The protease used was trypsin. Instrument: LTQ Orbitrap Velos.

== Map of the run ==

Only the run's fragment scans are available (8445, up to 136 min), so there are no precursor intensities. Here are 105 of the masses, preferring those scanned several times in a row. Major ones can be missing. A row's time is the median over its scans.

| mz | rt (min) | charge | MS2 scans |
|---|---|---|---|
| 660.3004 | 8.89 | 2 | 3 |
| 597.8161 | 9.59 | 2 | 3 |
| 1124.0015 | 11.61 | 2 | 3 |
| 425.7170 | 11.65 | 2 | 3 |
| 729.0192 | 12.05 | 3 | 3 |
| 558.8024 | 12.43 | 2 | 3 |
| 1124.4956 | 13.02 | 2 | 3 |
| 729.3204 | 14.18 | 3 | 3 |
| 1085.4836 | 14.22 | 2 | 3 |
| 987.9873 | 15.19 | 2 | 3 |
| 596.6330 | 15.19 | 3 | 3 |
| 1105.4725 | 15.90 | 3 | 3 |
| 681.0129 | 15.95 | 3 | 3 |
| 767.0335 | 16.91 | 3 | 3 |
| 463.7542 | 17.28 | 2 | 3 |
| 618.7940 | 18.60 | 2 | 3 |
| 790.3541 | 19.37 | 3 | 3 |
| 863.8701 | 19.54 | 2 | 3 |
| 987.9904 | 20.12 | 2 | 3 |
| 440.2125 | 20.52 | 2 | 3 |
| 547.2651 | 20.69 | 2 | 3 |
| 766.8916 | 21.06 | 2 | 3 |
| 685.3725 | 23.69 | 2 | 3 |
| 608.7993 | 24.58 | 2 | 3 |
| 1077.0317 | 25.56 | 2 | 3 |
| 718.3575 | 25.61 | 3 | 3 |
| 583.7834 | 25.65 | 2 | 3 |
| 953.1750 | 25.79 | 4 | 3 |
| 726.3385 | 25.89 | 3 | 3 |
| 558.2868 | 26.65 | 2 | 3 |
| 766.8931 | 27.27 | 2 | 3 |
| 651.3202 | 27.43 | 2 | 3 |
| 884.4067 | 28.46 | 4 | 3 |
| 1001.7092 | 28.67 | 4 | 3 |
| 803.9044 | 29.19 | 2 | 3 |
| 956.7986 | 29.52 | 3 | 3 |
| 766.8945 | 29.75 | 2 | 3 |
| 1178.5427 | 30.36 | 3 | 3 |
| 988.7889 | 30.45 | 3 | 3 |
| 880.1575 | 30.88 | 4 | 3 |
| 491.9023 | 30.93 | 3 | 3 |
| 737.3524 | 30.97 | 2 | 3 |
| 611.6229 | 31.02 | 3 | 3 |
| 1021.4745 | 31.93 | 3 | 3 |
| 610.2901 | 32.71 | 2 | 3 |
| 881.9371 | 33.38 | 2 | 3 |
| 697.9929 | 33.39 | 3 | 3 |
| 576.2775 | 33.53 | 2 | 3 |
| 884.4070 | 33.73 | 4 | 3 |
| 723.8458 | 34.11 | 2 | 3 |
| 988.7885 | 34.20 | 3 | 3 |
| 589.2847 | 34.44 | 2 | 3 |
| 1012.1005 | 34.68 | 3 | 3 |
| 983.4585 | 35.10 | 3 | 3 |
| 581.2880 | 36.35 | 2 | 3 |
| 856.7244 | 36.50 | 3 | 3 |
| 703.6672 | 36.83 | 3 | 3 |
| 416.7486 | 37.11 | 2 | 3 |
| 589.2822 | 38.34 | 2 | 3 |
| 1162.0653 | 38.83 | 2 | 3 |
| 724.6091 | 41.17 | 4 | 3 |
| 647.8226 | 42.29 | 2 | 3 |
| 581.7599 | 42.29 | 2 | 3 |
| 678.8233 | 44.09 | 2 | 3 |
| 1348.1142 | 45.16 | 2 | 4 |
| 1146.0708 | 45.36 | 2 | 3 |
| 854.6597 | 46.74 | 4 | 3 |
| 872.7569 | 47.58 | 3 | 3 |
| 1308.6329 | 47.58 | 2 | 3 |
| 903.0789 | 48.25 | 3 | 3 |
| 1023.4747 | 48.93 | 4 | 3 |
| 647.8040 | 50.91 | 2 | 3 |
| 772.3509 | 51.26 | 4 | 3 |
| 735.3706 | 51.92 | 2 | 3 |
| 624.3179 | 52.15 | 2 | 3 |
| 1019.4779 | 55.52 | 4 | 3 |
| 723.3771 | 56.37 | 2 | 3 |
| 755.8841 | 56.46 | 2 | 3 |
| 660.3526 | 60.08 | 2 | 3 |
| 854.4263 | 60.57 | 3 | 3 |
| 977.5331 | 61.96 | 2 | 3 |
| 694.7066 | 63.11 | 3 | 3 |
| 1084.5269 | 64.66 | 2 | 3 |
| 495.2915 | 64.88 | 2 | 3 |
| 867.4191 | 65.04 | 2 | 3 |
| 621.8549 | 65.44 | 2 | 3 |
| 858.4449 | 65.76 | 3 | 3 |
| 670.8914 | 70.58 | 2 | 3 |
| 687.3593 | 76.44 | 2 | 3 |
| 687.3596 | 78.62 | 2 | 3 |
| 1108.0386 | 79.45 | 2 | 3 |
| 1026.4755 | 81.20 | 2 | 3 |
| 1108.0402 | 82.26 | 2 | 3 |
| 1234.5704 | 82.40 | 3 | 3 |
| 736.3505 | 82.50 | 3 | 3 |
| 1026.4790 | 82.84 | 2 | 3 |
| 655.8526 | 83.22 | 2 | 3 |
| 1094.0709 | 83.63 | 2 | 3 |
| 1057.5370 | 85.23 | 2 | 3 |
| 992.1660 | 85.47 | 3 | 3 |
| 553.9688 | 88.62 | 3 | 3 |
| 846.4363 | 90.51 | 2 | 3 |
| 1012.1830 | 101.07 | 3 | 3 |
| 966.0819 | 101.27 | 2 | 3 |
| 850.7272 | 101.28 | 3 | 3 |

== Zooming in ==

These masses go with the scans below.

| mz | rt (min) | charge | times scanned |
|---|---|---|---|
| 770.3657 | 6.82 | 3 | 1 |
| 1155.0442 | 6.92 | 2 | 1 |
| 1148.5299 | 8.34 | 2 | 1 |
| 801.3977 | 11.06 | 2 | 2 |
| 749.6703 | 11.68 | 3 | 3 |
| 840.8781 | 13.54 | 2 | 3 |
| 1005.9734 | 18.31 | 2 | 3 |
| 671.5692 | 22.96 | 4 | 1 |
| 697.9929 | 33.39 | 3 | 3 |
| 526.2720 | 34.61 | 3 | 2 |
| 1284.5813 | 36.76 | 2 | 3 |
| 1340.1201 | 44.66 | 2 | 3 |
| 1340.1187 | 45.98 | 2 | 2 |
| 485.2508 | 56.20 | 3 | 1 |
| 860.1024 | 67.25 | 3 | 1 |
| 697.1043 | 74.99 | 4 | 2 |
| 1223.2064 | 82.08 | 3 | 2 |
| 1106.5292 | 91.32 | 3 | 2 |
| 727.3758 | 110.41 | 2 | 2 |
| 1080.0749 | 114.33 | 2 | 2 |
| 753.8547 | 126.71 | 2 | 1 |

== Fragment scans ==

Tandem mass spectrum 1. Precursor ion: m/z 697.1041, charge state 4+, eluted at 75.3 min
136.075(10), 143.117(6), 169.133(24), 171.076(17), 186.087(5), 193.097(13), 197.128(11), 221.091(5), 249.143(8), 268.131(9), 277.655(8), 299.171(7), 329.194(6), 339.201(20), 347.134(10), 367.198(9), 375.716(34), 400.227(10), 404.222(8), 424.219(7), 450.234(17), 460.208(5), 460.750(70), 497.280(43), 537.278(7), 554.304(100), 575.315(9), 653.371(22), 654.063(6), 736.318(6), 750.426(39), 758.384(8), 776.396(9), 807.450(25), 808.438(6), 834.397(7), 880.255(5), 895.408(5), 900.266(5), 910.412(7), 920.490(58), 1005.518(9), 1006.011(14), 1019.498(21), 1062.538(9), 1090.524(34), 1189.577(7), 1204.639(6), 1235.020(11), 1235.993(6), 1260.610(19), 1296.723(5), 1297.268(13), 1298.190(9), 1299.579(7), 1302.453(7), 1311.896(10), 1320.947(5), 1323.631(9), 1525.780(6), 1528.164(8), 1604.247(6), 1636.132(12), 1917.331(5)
Explained peaks: 136.08 immonium Y, 169.13 internal PV-CO, 171.08 internal P[Oxidation]G, 186.09 internal QG, 193.10 a2, 197.13 internal PV, 221.09 b2, 249.14 y5(2+), 277.66 y6(2+), 299.17 internal GLQ, 329.19 y3, 347.13 b4-H2O, 367.20 y8-NH3(2+), 375.72 y8(2+), 400.23 y4, 404.22 y9(2+), 424.22 internal P[Oxidation]GPVG, 460.75 y10(2+), 497.28 y5, 537.28 y6-NH3, 554.30 y6, 653.37 y7, 750.43 y8, 758.38 b8-H2O, 776.40 b8, 807.45 y9, 920.49 y10, 1005.52 y22(2+), 1006.01 y22(2+) 13C
Possible sequences:
* GYSGLQGLP[Oxidation]GLAGLHGDQGAP[Oxidation]GPVGPAGPR (outside chance, 35%)

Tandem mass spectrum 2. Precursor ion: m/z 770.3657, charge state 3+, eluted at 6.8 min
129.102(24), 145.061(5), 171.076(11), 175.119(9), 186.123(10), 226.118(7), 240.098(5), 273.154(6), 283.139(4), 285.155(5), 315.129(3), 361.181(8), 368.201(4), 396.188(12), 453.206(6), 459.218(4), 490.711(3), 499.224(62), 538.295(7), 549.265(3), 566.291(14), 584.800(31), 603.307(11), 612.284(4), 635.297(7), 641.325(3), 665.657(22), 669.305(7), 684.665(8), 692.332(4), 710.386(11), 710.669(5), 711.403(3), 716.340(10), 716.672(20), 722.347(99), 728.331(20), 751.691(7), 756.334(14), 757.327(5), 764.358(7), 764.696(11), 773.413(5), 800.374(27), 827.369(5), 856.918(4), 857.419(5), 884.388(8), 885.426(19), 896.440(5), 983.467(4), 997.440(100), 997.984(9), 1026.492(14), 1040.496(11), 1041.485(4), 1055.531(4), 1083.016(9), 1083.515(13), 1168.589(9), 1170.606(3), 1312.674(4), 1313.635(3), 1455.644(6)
Explained peaks: 145.06 b2, 171.08 internal P[Oxidation]G, 175.12 y1, 186.12 internal KG, 240.10 b3-H2O, 273.15 internal SGK, 315.13 b4, 361.18 y3, 490.71 y10-NH3(2+), 499.22 y10(2+), 612.28 y5, 635.30 y13(2+), 669.31 y6, 684.67 y21(3+), 722.35 y22(3+), 728.33 y15(2+), 756.33 y7, 764.36 precursor-H2O(3+), 764.70 precursor-NH3(3+), 827.37 y8, 884.39 y9, 997.44 y10, 997.98 y20(2+), 1026.49 y21(2+), 1040.50 b11, 1083.02 y22(2+), 1083.52 y22(2+) 13C, 1455.64 y15
Possible sequences:
* GSP[Oxidation]GP[Oxidation]QGIKGESGKP[Oxidation]GASGHNGER (favoured, 65%)

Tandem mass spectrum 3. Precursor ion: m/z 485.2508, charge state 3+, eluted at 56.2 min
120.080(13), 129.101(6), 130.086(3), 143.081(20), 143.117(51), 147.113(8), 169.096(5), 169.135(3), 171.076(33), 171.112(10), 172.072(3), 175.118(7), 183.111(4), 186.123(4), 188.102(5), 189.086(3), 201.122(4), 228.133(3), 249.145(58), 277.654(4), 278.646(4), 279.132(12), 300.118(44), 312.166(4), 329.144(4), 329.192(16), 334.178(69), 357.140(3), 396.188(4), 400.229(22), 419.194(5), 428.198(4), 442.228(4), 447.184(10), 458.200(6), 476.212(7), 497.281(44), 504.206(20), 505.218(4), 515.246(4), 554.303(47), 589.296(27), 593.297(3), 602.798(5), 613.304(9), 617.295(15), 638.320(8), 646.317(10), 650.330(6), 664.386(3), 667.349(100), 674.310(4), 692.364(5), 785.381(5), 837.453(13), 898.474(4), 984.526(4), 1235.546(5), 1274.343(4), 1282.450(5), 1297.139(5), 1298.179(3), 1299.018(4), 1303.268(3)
Explained peaks: 120.08 immonium F, 143.08 internal P[Oxidation]G-CO, 143.12 a2, 169.10 internal PA, 171.08 internal P[Oxidation]G, 171.11 b2, 175.12 y1, 249.15 y5(2+), 277.65 y6(2+), 300.12 internal P[Oxidation]GE, 312.17 y3-NH3, 329.19 y3, 334.18 y7(2+), 396.19 internal P[Oxidation]GPAG, 400.23 y4, 447.18 internal P[Oxidation]GEF, 497.28 y5, 504.21 internal P[Oxidation]GEFG, 554.30 y6, 589.30 a6, 617.30 b6, 646.32 a7, 667.35 y7, 674.31 b7, 837.45 y9, 984.53 y10
Possible sequences:
* GLP[Oxidation]GEFGLP[Oxidation]GPAGPR (favoured, 70%)

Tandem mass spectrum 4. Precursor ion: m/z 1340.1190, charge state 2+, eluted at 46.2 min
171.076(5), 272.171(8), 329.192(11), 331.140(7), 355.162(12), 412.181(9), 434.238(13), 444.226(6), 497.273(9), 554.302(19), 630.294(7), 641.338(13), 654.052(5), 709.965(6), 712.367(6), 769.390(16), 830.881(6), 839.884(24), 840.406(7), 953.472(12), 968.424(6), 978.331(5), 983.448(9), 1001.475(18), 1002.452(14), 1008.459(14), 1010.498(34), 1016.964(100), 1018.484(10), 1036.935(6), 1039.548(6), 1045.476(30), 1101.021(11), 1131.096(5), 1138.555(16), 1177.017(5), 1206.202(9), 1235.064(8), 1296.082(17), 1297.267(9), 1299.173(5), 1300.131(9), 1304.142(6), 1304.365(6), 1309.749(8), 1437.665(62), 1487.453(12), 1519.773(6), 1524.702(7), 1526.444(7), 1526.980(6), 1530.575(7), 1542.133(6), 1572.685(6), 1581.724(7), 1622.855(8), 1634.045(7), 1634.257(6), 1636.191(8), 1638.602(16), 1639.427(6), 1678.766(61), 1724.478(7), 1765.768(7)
Explained peaks: 171.08 internal P[Oxidation]G, 272.17 y2, 329.19 y3, 331.14 b4-H2O, 355.16 internal PP[Oxidation]GS, 412.18 internal EQGP, 444.23 b5-H2O, 554.30 y6, 630.29 b7-NH3, 641.34 y7, 712.37 y8, 769.39 y9, 830.88 y19-H2O(2+), 839.88 y19(2+), 953.47 y11, 968.42 y22(2+), 983.45 b11-H2O, 1001.48 b11, 1008.46 y23-NH3(2+), 1010.50 y12, 1016.96 y23(2+), 1045.48 y24(2+), 1138.56 y13, 1437.67 y16, 1524.70 y17, 1581.72 y18, 1678.77 y19
Possible sequences:
* GFSGLQGPP[Oxidation]GSPGSP[Oxidation]GEQGPSGASGPAGPR (favoured, 75%)

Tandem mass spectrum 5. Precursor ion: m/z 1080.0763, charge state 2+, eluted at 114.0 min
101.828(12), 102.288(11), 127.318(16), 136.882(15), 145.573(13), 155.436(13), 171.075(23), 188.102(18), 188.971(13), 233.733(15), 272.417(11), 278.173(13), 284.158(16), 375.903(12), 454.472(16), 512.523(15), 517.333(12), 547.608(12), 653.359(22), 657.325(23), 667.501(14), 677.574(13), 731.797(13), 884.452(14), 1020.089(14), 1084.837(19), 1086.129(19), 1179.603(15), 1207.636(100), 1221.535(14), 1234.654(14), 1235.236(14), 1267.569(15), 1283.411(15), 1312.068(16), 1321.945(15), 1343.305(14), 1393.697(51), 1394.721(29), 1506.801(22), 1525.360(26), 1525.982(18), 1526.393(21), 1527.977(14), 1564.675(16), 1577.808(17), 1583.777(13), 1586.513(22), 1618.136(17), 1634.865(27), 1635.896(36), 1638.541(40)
Explained peaks: 284.16 b3, 653.36 b8, 657.33 y7, 1207.64 y13, 1393.70 y15, 1506.80 y16, 1577.81 y17, 1634.87 y18
Possible sequences:
* GLP[Oxidation]GIAGALGEP[Oxidation]GPLGISGPP[Oxidation]GAR (outside chance, 35%)

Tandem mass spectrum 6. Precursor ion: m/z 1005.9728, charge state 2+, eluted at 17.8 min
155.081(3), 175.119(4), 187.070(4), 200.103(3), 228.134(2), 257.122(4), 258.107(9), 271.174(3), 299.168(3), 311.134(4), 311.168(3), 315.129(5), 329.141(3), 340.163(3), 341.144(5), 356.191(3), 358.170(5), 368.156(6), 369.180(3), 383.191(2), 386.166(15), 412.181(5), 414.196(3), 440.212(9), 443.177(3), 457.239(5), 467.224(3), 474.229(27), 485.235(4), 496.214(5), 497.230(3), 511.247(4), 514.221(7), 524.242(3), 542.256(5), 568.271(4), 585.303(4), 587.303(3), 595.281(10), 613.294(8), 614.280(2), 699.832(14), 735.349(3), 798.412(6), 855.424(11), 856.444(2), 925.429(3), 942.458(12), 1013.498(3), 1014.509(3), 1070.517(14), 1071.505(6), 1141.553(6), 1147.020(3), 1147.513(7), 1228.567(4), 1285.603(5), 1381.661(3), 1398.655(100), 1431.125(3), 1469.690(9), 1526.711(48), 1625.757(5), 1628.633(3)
Explained peaks: 155.08 internal GP, 175.12 y1, 187.07 b2, 200.10 internal AGA, 228.13 internal GAV, 258.11 b3, 299.17 internal AGAV, 315.13 b4, 329.14 internal EAGA, 358.17 a5, 368.16 b5-H2O, 386.17 b5, 457.24 a6, 467.22 b6-H2O, 474.23 y4, 485.24 b6, 524.24 b7-H2O, 542.26 b7, 595.28 b8-H2O, 613.29 b8, 699.83 y16(2+), 735.35 y17(2+), 798.41 y8, 855.42 y9, 925.43 y10-NH3, 942.46 y10, 1013.50 y11, 1014.51 y11 13C, 1070.52 y12, 1141.55 y13, 1285.60 y15, 1398.66 y16, 1469.69 y17, 1526.71 y18
Possible sequences:
* GEAGAVGAP[Oxidation]GSAGASGPGGLP[Oxidation]GER (favoured, 75%)

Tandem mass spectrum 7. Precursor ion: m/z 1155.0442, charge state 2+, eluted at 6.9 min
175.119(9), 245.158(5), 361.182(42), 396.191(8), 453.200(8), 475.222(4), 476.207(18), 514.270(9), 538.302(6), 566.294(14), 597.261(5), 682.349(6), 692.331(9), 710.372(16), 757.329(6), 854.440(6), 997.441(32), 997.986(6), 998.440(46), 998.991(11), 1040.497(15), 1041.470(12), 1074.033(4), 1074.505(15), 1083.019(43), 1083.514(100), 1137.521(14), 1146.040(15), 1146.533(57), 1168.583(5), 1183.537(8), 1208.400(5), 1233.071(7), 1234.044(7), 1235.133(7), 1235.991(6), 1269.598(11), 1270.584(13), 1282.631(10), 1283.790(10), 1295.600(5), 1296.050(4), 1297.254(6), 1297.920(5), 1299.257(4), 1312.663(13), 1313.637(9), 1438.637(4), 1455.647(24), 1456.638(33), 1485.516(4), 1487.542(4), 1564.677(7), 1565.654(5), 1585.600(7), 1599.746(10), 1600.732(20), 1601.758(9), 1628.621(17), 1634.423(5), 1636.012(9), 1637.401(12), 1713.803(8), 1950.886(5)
Explained peaks: -
Possible sequences: none found

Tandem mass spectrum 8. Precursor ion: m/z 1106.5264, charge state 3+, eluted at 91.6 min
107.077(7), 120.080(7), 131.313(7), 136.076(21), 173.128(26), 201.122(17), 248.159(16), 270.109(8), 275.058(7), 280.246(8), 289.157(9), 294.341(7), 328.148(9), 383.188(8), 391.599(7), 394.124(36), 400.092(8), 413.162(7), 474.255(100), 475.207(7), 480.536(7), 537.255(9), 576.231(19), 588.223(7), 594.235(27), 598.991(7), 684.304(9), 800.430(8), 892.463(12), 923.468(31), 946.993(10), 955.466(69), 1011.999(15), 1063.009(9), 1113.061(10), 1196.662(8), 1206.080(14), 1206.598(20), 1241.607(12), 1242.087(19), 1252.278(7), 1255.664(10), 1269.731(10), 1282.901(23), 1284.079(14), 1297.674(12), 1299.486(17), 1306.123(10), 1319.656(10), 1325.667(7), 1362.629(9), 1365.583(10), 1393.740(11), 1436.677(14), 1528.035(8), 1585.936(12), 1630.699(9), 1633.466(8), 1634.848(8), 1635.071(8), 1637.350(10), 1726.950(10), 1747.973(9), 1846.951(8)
Explained peaks: 136.08 immonium Y, 173.13 a2, 201.12 b2, 248.16 y2, 270.11 internal PGD, 328.15 internal PET, 383.19 internal LPGD, 394.12 internal YDD, 474.26 y4, 576.23 b5-H2O, 594.24 b5, 923.47 y17-CH4SO(2+), 955.47 y17(2+), 1012.00 y18(2+), 1113.06 y20(2+), 1206.08 y22(2+), 1241.61 y23(2+), 1306.12 y24(2+), 1319.66 y11
Possible sequences:
* SLYDDIEAGETTLPGDAIHTM[Oxidation]IENLQPETK (probable, 90%)

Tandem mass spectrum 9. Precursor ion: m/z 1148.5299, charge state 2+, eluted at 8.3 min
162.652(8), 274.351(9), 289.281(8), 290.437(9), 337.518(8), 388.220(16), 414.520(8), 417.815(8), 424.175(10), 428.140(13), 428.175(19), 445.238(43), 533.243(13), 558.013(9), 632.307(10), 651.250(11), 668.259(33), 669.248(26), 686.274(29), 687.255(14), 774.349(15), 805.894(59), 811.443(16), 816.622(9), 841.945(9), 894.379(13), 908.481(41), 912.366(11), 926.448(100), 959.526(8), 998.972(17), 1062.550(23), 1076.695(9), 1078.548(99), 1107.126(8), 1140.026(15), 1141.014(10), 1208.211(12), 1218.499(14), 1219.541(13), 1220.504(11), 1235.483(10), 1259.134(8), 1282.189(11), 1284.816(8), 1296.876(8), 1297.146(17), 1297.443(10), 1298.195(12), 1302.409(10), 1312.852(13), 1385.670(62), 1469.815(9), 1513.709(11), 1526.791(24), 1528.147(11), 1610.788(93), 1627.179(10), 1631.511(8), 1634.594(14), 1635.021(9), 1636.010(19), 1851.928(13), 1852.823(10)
Explained peaks: 388.22 y4, 428.14 b5-NH3, 445.24 y5, 533.24 internal PGAP[Oxidation]GH, 668.26 b8-H2O, 669.25 b8-NH3, 686.27 b8, 805.89 y18(2+), 811.44 y9, 908.48 y10, 926.45 y21(2+), 1078.55 y12, 1140.03 precursor-NH3(2+), 1218.50 b14, 1385.67 y15, 1513.71 y17, 1610.79 y18, 1851.93 y21
Possible sequences:
* GENGSP[Oxidation]GAPGAP[Oxidation]GHP[Oxidation]GPP[Oxidation]GPVGPSGK (outside chance, 35%)

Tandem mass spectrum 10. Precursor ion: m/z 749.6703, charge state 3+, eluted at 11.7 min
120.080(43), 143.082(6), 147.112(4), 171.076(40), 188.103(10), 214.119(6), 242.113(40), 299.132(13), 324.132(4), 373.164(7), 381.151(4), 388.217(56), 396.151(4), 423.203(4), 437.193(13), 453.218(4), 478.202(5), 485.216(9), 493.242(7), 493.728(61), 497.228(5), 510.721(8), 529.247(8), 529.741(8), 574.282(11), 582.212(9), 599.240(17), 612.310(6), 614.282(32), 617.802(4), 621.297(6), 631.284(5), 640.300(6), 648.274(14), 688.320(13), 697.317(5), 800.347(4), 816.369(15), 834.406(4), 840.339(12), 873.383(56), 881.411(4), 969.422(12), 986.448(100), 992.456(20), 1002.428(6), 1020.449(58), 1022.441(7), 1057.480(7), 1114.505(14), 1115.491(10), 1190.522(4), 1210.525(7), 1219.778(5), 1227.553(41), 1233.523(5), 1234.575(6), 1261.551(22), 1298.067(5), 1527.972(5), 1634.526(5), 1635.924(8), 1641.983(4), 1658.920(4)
Explained peaks: 120.08 immonium F, 143.08 internal P[Oxidation]G-CO, 147.11 y1, 171.08 internal P[Oxidation]G, 242.11 internal P[Oxidation]GA, 299.13 internal P[Oxidation]GQ, 324.13 b3, 373.16 b8(2+), 381.15 b4, 388.22 y4, 437.19 b10(2+), 478.20 b5, 485.22 y10-NH3(2+), 493.24 internal PP[Oxidation]GPAG, 493.73 y10(2+), 510.72 b11(2+), 529.25 y11(2+), 574.28 y6, 599.24 internal P[Oxidation]GQNGE, 614.28 y13(2+), 631.28 b14(2+), 648.27 b7, 688.32 y7, 816.37 b9, 873.38 b10, 969.42 y10-NH3, 986.45 y10, 992.46 a11, 1002.43 b11-H2O, 1020.45 b11, 1057.48 y11, 1114.51 y12, 1115.49 b12-H2O, 1190.52 b13, 1210.53 y13-NH3, 1227.55 y13, 1261.55 b14
Possible sequences:
* GEHGPP[Oxidation]GPAGFP[Oxidation]GAP[Oxidation]GQNGEP[Oxidation]GAK (favoured, 70%)

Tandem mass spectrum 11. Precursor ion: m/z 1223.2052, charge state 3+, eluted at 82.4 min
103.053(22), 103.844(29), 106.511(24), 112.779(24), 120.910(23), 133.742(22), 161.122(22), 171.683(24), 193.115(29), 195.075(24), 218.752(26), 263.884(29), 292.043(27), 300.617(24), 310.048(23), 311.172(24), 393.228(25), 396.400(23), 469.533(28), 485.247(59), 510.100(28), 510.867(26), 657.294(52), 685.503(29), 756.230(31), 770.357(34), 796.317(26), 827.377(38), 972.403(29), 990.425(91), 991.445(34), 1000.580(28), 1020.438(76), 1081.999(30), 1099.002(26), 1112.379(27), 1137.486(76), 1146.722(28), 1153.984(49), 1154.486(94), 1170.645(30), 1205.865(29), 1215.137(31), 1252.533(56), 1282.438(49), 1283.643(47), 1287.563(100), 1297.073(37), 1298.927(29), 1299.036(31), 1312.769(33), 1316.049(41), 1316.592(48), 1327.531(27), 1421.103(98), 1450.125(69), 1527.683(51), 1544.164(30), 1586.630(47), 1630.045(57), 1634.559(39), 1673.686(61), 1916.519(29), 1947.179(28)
Explained peaks: 485.25 y3, 657.29 y5, 770.36 b9, 827.38 b10, 972.40 y8-H2O, 990.43 y8, 1020.44 y19(2+), 1137.49 y9, 1153.98 y22(2+), 1154.49 y22(2+) 13C, 1252.53 y10, 1287.56 y25(2+), 1316.05 y26(2+), 1421.10 y28(2+), 1586.63 y14, 1673.69 y15
Possible sequences:
* GSQGSQGPAGPP[Oxidation]GPP[Oxidation]GPP[Oxidation]GPP[Oxidation]GVSGGGYDFGFEGDFYR (outside chance, 25%)

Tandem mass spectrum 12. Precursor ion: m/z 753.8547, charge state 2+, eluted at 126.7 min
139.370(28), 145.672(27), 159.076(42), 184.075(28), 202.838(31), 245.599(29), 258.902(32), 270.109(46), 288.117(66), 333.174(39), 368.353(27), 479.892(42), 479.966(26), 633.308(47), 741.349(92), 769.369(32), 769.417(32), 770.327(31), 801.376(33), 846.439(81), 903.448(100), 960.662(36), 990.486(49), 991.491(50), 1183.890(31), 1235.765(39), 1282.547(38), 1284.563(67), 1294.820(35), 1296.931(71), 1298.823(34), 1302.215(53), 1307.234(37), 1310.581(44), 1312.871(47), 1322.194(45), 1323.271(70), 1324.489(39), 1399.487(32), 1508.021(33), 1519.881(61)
Explained peaks: 159.08 b2, 270.11 b3-H2O, 288.12 b3, 333.17 y3, 846.44 y8, 903.45 y9, 990.49 y10, 991.49 y10 13C
Possible sequences:
* TGETGASGPP[Oxidation]GFVGEK (outside chance, 35%)

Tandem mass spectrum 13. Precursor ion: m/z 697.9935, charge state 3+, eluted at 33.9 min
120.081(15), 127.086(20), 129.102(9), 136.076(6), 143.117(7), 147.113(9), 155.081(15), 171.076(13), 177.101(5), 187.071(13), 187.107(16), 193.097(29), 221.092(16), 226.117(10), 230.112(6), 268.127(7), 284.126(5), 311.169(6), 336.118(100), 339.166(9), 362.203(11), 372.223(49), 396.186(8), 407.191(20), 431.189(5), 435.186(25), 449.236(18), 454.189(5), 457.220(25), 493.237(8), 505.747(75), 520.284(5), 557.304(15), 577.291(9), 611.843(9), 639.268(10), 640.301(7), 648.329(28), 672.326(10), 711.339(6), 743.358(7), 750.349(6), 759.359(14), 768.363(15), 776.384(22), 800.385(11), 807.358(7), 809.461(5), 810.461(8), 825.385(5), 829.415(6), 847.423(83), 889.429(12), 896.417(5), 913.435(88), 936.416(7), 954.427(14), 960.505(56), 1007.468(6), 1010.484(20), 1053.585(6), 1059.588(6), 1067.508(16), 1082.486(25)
Explained peaks: 120.08 immonium F, 129.10 y1-H2O, 147.11 y1, 187.07 b2, 226.12 internal AGP, 230.11 a3, 268.13 internal GPP[Oxidation], 339.17 internal AGPP[Oxidation], 372.22 y4, 396.19 internal P[Oxidation]GPAG, 454.19 internal PP[Oxidation]GAD, 457.22 y10(2+), 493.24 internal PP[Oxidation]GPAG, 505.75 y11(2+), 557.30 y6, 672.33 y7, 743.36 y8, 800.39 y9, 807.36 b10, 889.43 y20(2+), 913.44 y10, 936.42 b11-H2O, 954.43 b11, 1010.48 y11, 1067.51 y12, 1082.49 b13
Possible sequences:
* GEAGPP[Oxidation]GPAGFAGPP[Oxidation]GADGQPGAK (favoured, 65%)

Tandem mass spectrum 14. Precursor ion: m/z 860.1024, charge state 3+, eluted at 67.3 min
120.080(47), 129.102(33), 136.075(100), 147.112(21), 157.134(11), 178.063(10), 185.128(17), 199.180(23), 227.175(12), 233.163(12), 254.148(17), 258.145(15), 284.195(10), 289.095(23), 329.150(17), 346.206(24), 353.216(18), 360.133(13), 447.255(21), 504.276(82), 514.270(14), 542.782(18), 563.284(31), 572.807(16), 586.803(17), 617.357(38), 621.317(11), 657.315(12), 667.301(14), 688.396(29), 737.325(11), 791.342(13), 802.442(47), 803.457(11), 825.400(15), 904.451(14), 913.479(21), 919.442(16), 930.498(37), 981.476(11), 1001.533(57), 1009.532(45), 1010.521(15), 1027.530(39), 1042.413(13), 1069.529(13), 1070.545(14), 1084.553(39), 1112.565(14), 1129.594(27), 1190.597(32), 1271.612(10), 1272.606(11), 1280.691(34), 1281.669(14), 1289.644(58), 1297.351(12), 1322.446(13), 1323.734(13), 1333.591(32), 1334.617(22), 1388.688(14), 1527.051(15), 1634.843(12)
Explained peaks: 129.10 y1-H2O, 136.08 immonium Y, 147.11 y1, 157.13 a2, 185.13 b2, 254.15 b3-H2O, 258.15 y2-NH3, 289.10 internal C[Carbamidomethyl]Q, 346.21 y3, 353.22 b4-H2O, 360.13 internal C[Carbamidomethyl]QA, 447.26 y4, 504.28 y5, 514.27 b11(2+), 586.80 b12-H2O(2+), 617.36 y6, 688.40 y7, 802.44 y8, 913.48 y9-NH3, 930.50 y9, 981.48 b19(2+), 1001.53 y10, 1009.53 b11-H2O, 1010.52 b11-NH3, 1027.53 b11, 1112.57 y11-NH3, 1129.59 y11, 1190.60 b12, 1271.61 y12-H2O, 1272.61 y12-NH3, 1289.64 precursor(2+), 1388.69 y13
Possible sequences:
* IASVKPSDAGTYVC[Carbamidomethyl]QAQNALGTAQK (secure, 99%)

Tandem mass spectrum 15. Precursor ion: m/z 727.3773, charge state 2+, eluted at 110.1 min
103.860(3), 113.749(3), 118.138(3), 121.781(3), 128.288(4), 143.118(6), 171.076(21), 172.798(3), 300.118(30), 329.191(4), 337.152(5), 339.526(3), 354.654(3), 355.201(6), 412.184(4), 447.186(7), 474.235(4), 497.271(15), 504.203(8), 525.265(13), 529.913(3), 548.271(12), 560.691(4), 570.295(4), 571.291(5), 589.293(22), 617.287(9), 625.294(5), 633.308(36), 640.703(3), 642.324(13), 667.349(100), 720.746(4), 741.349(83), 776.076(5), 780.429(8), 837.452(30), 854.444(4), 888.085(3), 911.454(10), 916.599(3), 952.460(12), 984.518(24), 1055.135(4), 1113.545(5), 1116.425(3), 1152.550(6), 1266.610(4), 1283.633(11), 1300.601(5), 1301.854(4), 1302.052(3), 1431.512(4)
Explained peaks: 143.12 a2, 171.08 internal P[Oxidation]G, 300.12 internal P[Oxidation]GE, 329.19 y3, 447.19 internal P[Oxidation]GEF, 504.20 internal P[Oxidation]GEFG, 548.27 y11-H2O(2+), 589.29 a6, 617.29 b6, 633.31 y13-H2O(2+), 642.32 y13(2+), 667.35 y7, 780.43 y8, 837.45 y9, 984.52 y10, 1113.55 y11, 1266.61 y13-NH3, 1283.63 y13
Possible sequences:
* GLP[Oxidation]GEFGLP[Oxidation]GPAGPR (uncertain, 60%)
* GLP[Oxidation]GEFGLPGP[Oxidation]AGPR (outside chance, 15%)

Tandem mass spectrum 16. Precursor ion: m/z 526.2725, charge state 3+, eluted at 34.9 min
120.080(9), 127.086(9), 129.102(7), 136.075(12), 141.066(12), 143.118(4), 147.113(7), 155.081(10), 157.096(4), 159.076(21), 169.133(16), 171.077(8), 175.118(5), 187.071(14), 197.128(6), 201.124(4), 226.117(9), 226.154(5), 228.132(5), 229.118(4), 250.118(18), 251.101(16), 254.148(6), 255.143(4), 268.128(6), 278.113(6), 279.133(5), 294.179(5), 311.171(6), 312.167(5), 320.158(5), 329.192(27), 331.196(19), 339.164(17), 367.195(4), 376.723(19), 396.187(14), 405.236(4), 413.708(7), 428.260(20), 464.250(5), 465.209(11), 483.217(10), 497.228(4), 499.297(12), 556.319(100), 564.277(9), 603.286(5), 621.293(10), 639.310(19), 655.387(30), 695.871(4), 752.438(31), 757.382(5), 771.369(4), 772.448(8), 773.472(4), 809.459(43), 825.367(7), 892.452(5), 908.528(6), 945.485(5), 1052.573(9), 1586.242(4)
Explained peaks: 127.09 internal GP-CO, 129.10 internal VG-CO, 155.08 internal GP, 157.10 internal VG, 159.08 a2, 169.13 internal PV-CO, 171.08 internal P[Oxidation]G, 175.12 y1, 187.07 b2, 197.13 internal PV, 226.12 internal GPA, 228.13 internal VGA, 254.15 internal VGP, 255.14 y2-NH3, 268.13 internal P[Oxidation]GP, 311.17 internal GPVG, 312.17 y3-NH3, 329.19 y3, 339.16 internal P[Oxidation]GPA, 376.72 y8(2+), 396.19 internal P[Oxidation]GPAG, 405.24 y9(2+), 428.26 y4, 464.25 y16(3+), 483.22 internal P[Oxidation]GPAGS, 499.30 y5, 556.32 y6, 655.39 y7, 695.87 y16(2+), 752.44 y8, 809.46 y9, 825.37 b10, 908.53 y10, 1052.57 y12
Possible sequences:
* GEP[Oxidation]GPAGSVGPVGAVGPR (favoured, 70%)
* GEPGP[Oxidation]AGSVGPVGAVGPR (outside chance, 5%)

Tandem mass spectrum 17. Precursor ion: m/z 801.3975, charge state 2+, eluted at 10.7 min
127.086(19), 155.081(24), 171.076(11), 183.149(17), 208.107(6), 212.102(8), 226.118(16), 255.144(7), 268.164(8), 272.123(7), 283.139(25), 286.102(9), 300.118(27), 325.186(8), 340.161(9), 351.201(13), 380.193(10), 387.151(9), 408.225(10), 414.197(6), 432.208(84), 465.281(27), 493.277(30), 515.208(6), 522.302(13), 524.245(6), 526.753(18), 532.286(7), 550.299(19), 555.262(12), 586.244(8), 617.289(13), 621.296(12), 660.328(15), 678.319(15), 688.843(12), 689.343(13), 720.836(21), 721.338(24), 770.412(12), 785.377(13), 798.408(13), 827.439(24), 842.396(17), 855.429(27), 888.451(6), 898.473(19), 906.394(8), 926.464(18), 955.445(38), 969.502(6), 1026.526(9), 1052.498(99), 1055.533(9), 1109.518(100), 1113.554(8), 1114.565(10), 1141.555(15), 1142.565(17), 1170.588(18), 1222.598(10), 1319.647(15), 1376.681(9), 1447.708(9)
Explained peaks: 127.09 a2, 155.08 b2, 171.08 internal P[Oxidation]G, 208.11 b3-H2O, 226.12 b3, 255.14 a4, 268.16 internal GPI, 283.14 b4, 286.10 internal P[Oxidation]GD, 325.19 internal GPIG, 380.19 b5, 414.20 y4-H2O, 432.21 y4, 465.28 a6, 493.28 b6, 522.30 a7, 524.25 internal P[Oxidation]GPAGQ, 526.75 y11(2+), 532.29 b7-H2O, 550.30 b7, 555.26 y12(2+), 617.29 y6, 660.33 y14(2+), 688.84 y15(2+), 689.34 y15(2+) 13C, 785.38 y8, 842.40 y9, 955.45 y10, 1052.50 y11, 1109.52 y12, 1170.59 b14, 1222.60 y13, 1319.65 y14, 1376.68 y15, 1447.71 y16
Possible sequences:
* GPAGPIGPP[Oxidation]GPAGQP[Oxidation]GDK (favoured, 75%)

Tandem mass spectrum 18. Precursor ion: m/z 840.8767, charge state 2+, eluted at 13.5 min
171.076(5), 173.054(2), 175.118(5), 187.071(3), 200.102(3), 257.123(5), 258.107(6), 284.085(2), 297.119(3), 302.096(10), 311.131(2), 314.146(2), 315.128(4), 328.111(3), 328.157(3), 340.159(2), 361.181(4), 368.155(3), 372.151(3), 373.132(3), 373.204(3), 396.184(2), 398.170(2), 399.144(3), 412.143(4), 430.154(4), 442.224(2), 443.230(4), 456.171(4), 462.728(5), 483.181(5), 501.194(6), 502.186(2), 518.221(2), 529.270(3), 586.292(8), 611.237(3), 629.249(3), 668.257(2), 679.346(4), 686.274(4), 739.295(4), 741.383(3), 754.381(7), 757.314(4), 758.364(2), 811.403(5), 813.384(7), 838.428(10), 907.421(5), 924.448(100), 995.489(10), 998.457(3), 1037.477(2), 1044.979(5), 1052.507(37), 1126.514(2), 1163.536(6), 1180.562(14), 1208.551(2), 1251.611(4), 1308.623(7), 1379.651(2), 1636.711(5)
Explained peaks: 171.08 internal P[Oxidation]G, 173.05 b2, 175.12 y1, 187.07 internal GE, 200.10 internal AQ, 257.12 internal GAQ, 258.11 internal GEA, 284.09 b3-H2O, 302.10 b3, 314.15 internal GAQG, 315.13 internal GEAG, 328.16 internal AGAQ, 361.18 y3, 373.13 b4, 396.18 internal P[Oxidation]GPAG, 412.14 b5-H2O, 430.15 b5, 462.73 y10(2+), 483.18 b6-H2O, 501.19 b6, 529.27 y5, 586.29 y6, 611.24 b7-H2O, 629.25 b7, 668.26 b8-H2O, 686.27 b8, 739.30 b9-H2O, 754.38 y8, 757.31 b9, 811.40 y9, 907.42 y10-NH3, 924.45 y10, 995.49 y11, 1052.51 y12, 1163.54 y13-NH3, 1180.56 y13, 1251.61 y14, 1308.62 y15, 1379.65 y16
Possible sequences:
* DGEAGAQGAP[Oxidation]GPAGPAGER (probable, 90%)

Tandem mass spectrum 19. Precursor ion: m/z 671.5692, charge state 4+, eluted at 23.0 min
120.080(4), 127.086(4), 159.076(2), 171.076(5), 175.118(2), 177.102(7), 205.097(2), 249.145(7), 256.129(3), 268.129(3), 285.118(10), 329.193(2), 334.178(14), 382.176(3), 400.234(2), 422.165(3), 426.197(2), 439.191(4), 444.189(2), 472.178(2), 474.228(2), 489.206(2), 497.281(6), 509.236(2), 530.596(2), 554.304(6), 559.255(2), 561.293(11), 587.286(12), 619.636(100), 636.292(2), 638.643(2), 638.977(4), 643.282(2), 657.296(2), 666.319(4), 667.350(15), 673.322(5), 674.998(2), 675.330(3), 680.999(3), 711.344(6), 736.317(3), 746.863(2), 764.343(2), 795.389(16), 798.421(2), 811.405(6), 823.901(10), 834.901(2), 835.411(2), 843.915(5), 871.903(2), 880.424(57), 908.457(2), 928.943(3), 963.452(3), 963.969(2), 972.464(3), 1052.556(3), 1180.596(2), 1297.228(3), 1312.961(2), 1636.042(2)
Explained peaks: 120.08 immonium F, 175.12 y1, 177.10 a2, 205.10 b2, 249.15 y5(2+), 268.13 internal GPP[Oxidation], 285.12 internal P[Oxidation]GN, 329.19 y3, 334.18 y7(2+), 400.23 y4, 439.19 internal P[Oxidation]GNPG, 472.18 b5-NH3, 489.21 b5, 497.28 y5, 509.24 internal PGPP[Oxidation]GS, 554.30 y6, 643.28 b7, 667.35 y7, 681.00 y23(3+), 811.41 y9, 835.41 y19-NH3(2+), 843.92 y19(2+), 963.45 y22-H2O(2+), 972.46 y22(2+), 1052.56 y12, 1180.60 y13
Possible sequences:
* GFP[Oxidation]GNPGPP[Oxidation]GSP[Oxidation]GAAGHQGAIGSP[Oxidation]GPAGPR (outside chance, 35%)

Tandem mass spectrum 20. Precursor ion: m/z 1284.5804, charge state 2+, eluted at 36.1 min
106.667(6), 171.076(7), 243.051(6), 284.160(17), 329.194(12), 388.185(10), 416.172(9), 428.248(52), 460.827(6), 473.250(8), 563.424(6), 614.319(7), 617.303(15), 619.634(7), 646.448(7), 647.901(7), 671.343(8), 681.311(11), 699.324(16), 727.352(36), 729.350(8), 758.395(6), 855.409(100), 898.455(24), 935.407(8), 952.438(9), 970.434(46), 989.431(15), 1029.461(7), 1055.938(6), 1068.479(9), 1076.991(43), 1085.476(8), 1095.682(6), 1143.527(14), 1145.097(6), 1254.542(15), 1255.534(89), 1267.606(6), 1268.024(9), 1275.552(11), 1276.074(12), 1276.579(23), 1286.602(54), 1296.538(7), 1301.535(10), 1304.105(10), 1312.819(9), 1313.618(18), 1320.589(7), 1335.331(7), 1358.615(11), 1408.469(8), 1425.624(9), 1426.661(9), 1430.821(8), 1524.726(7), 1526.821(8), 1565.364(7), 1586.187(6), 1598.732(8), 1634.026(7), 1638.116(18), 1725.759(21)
Explained peaks: -
Possible sequences: no peptide assigned

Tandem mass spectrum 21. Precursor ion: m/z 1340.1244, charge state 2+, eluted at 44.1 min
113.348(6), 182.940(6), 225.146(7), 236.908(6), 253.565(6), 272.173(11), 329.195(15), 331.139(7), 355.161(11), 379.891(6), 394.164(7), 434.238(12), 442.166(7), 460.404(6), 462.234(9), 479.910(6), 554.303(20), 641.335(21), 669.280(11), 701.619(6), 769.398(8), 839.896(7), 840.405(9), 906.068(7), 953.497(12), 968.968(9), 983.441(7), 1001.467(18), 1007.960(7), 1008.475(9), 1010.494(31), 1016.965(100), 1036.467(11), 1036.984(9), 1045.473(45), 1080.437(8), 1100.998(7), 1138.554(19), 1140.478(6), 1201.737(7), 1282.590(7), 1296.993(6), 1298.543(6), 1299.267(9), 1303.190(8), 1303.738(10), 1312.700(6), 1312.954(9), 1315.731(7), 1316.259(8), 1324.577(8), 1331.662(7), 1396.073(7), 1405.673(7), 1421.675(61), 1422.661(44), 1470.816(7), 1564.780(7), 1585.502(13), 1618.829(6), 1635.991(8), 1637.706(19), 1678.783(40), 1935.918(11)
Explained peaks: 272.17 y2, 329.20 y3, 331.14 b4-H2O, 355.16 internal PP[Oxidation]GS, 434.24 a5, 462.23 b5, 554.30 y6, 641.34 y7, 769.40 y9, 839.90 y19(2+), 840.41 b9-NH3, 953.50 y11, 983.44 b11-H2O, 1001.47 b11, 1007.96 y23-H2O(2+), 1008.48 y23-NH3(2+), 1010.49 y12, 1016.97 y23(2+), 1036.47 y24-H2O(2+), 1036.98 y24-NH3(2+), 1045.47 y24(2+), 1101.00 y25-NH3(2+), 1138.55 y13, 1421.68 y16, 1678.78 y19
Possible sequences:
* GFSGLQGPP[Oxidation]GSP[Oxidation]GSPGEQGPSGASGPAGPR (outside chance, 35%)

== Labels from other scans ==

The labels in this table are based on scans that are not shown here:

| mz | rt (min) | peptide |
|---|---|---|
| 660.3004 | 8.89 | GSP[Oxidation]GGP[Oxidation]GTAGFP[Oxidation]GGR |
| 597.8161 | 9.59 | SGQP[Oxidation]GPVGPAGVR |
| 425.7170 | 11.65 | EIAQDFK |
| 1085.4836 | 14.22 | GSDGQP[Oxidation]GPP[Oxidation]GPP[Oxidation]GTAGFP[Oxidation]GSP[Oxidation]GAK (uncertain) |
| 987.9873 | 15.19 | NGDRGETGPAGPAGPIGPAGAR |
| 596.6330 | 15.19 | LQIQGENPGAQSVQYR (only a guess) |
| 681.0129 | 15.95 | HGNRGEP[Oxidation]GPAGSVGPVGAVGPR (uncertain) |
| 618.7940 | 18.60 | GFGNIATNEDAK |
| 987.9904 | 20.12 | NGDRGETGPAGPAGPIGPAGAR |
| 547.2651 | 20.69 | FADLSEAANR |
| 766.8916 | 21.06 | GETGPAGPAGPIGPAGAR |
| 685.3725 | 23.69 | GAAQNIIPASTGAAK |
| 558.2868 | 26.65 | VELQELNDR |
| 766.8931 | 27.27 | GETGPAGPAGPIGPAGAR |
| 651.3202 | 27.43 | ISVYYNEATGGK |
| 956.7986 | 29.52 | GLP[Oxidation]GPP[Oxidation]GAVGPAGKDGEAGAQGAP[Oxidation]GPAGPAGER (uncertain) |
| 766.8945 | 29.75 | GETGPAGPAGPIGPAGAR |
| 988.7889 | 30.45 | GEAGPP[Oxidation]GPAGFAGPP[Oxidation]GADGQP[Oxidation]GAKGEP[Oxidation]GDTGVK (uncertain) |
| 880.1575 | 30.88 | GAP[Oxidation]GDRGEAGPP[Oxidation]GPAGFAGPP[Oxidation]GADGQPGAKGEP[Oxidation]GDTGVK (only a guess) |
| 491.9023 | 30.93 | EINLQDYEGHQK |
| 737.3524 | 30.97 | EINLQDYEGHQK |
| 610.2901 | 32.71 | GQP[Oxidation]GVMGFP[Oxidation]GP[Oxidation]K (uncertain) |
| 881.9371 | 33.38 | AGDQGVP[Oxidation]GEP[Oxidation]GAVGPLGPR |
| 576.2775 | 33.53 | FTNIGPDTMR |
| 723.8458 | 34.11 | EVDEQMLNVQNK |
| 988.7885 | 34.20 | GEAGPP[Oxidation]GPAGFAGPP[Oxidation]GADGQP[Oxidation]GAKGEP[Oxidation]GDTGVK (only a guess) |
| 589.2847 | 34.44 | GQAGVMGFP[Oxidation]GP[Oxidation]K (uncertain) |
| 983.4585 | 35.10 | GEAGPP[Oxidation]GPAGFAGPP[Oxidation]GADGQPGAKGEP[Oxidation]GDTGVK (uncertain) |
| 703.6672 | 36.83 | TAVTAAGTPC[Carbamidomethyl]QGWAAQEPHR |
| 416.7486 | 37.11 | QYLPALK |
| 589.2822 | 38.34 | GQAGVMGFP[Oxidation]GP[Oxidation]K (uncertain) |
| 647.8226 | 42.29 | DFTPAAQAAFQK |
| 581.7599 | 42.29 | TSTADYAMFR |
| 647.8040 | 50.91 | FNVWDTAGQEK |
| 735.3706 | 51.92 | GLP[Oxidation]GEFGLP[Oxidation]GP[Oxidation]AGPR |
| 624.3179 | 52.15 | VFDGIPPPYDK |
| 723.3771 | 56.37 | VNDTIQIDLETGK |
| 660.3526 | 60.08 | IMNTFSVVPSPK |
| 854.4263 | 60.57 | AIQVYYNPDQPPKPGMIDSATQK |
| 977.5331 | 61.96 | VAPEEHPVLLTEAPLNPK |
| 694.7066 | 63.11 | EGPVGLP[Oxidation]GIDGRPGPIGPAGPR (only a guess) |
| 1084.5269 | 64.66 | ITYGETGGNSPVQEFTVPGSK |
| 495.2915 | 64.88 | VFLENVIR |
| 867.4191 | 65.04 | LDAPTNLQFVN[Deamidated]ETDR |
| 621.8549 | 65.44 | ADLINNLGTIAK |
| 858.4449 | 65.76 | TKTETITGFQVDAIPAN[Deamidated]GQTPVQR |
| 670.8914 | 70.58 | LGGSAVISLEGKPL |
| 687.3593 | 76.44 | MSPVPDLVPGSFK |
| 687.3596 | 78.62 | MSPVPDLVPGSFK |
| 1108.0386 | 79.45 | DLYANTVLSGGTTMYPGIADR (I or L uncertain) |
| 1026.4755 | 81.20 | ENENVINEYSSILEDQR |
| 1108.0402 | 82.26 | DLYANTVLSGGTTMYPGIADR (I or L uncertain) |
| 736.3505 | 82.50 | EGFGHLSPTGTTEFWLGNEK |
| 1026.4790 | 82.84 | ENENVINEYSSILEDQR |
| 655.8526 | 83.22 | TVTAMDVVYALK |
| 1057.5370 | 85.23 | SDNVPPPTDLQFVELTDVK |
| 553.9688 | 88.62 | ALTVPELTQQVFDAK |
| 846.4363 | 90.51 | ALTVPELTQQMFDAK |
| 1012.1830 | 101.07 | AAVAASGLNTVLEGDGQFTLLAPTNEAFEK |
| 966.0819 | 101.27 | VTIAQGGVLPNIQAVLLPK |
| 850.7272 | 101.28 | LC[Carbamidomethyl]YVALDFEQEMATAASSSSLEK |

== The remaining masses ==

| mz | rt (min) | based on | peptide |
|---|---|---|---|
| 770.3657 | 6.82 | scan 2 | GSP[Oxidation]GP[Oxidation]QGIKGESGKP[Oxidation]GASGHNGER (uncertain) |
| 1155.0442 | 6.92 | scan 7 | not assigned |
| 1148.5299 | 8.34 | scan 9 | GENGSP[Oxidation]GAPGAP[Oxidation]GHP[Oxidation]GPP[Oxidation]GPVGPSGK (only a guess) |
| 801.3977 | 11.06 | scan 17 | GPAGPIGPP[Oxidation]GPAGQP[Oxidation]GDK (uncertain) |
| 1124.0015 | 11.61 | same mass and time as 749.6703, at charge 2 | GEHGPP[Oxidation]GPAGFP[Oxidation]GAP[Oxidation]GQNGEP[Oxidation]GAK (uncertain) |
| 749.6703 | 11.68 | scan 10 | GEHGPP[Oxidation]GPAGFP[Oxidation]GAP[Oxidation]GQNGEP[Oxidation]GAK (uncertain) |
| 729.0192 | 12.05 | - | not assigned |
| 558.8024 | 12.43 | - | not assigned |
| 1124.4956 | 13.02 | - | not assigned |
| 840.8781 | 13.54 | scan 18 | DGEAGAQGAP[Oxidation]GPAGPAGER |
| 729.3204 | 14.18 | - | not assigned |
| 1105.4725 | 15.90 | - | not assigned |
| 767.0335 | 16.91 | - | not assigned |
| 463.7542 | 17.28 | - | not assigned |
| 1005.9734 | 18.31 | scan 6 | GEAGAVGAP[Oxidation]GSAGASGPGGLP[Oxidation]GER (uncertain) |
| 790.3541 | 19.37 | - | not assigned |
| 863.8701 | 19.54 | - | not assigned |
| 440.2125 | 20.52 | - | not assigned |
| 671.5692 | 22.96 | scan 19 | GFP[Oxidation]GNPGPP[Oxidation]GSP[Oxidation]GAAGHQGAIGSP[Oxidation]GPAGPR (only a guess) |
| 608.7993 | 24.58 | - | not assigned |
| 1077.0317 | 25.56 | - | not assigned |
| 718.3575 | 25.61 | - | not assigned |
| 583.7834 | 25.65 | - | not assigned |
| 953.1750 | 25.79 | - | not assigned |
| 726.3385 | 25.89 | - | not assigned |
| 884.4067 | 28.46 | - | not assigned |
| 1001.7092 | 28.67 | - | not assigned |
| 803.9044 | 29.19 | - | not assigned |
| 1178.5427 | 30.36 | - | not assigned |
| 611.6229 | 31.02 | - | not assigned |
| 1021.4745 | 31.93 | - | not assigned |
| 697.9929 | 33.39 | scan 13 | GEAGPP[Oxidation]GPAGFAGPP[Oxidation]GADGQPGAK (uncertain) |
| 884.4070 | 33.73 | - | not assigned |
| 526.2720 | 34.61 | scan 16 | GEP[Oxidation]GPAGSVGPVGAVGPR (uncertain) |
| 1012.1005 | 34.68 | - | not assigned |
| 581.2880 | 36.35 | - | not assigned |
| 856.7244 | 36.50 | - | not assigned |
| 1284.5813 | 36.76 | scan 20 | not assigned |
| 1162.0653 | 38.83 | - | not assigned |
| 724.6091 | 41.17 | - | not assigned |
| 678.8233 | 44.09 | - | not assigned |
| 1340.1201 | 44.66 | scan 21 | GFSGLQGPP[Oxidation]GSP[Oxidation]GSPGEQGPSGASGPAGPR (only a guess) |
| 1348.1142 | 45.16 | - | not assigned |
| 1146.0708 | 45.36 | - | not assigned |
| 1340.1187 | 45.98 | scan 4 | GFSGLQGPP[Oxidation]GSPGSP[Oxidation]GEQGPSGASGPAGPR (uncertain) |
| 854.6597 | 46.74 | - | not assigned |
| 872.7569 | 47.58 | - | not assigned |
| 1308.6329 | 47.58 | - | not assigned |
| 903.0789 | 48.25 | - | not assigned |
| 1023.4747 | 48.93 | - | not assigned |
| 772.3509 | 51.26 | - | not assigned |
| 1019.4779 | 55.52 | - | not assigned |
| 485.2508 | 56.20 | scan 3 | GLP[Oxidation]GEFGLP[Oxidation]GPAGPR (uncertain) |
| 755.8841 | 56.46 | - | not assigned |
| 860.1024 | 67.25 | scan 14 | IASVKPSDAGTYVC[Carbamidomethyl]QAQNALGTAQK |
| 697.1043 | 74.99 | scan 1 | GYSGLQGLP[Oxidation]GLAGLHGDQGAP[Oxidation]GPVGPAGPR (only a guess) |
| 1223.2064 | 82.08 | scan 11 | GSQGSQGPAGPP[Oxidation]GPP[Oxidation]GPP[Oxidation]GPP[Oxidation]GVSGGGYDFGFEGDFYR (only a guess) |
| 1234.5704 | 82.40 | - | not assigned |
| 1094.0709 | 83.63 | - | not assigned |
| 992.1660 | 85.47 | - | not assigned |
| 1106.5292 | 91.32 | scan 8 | SLYDDIEAGETTLPGDAIHTM[Oxidation]IENLQPETK |
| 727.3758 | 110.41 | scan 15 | GLP[Oxidation]GEFGLP[Oxidation]GPAGPR (uncertain) |
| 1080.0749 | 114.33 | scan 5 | GLP[Oxidation]GIAGALGEP[Oxidation]GPLGISGPP[Oxidation]GAR (only a guess) |
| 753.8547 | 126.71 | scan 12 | TGETGASGPP[Oxidation]GFVGEK (only a guess) |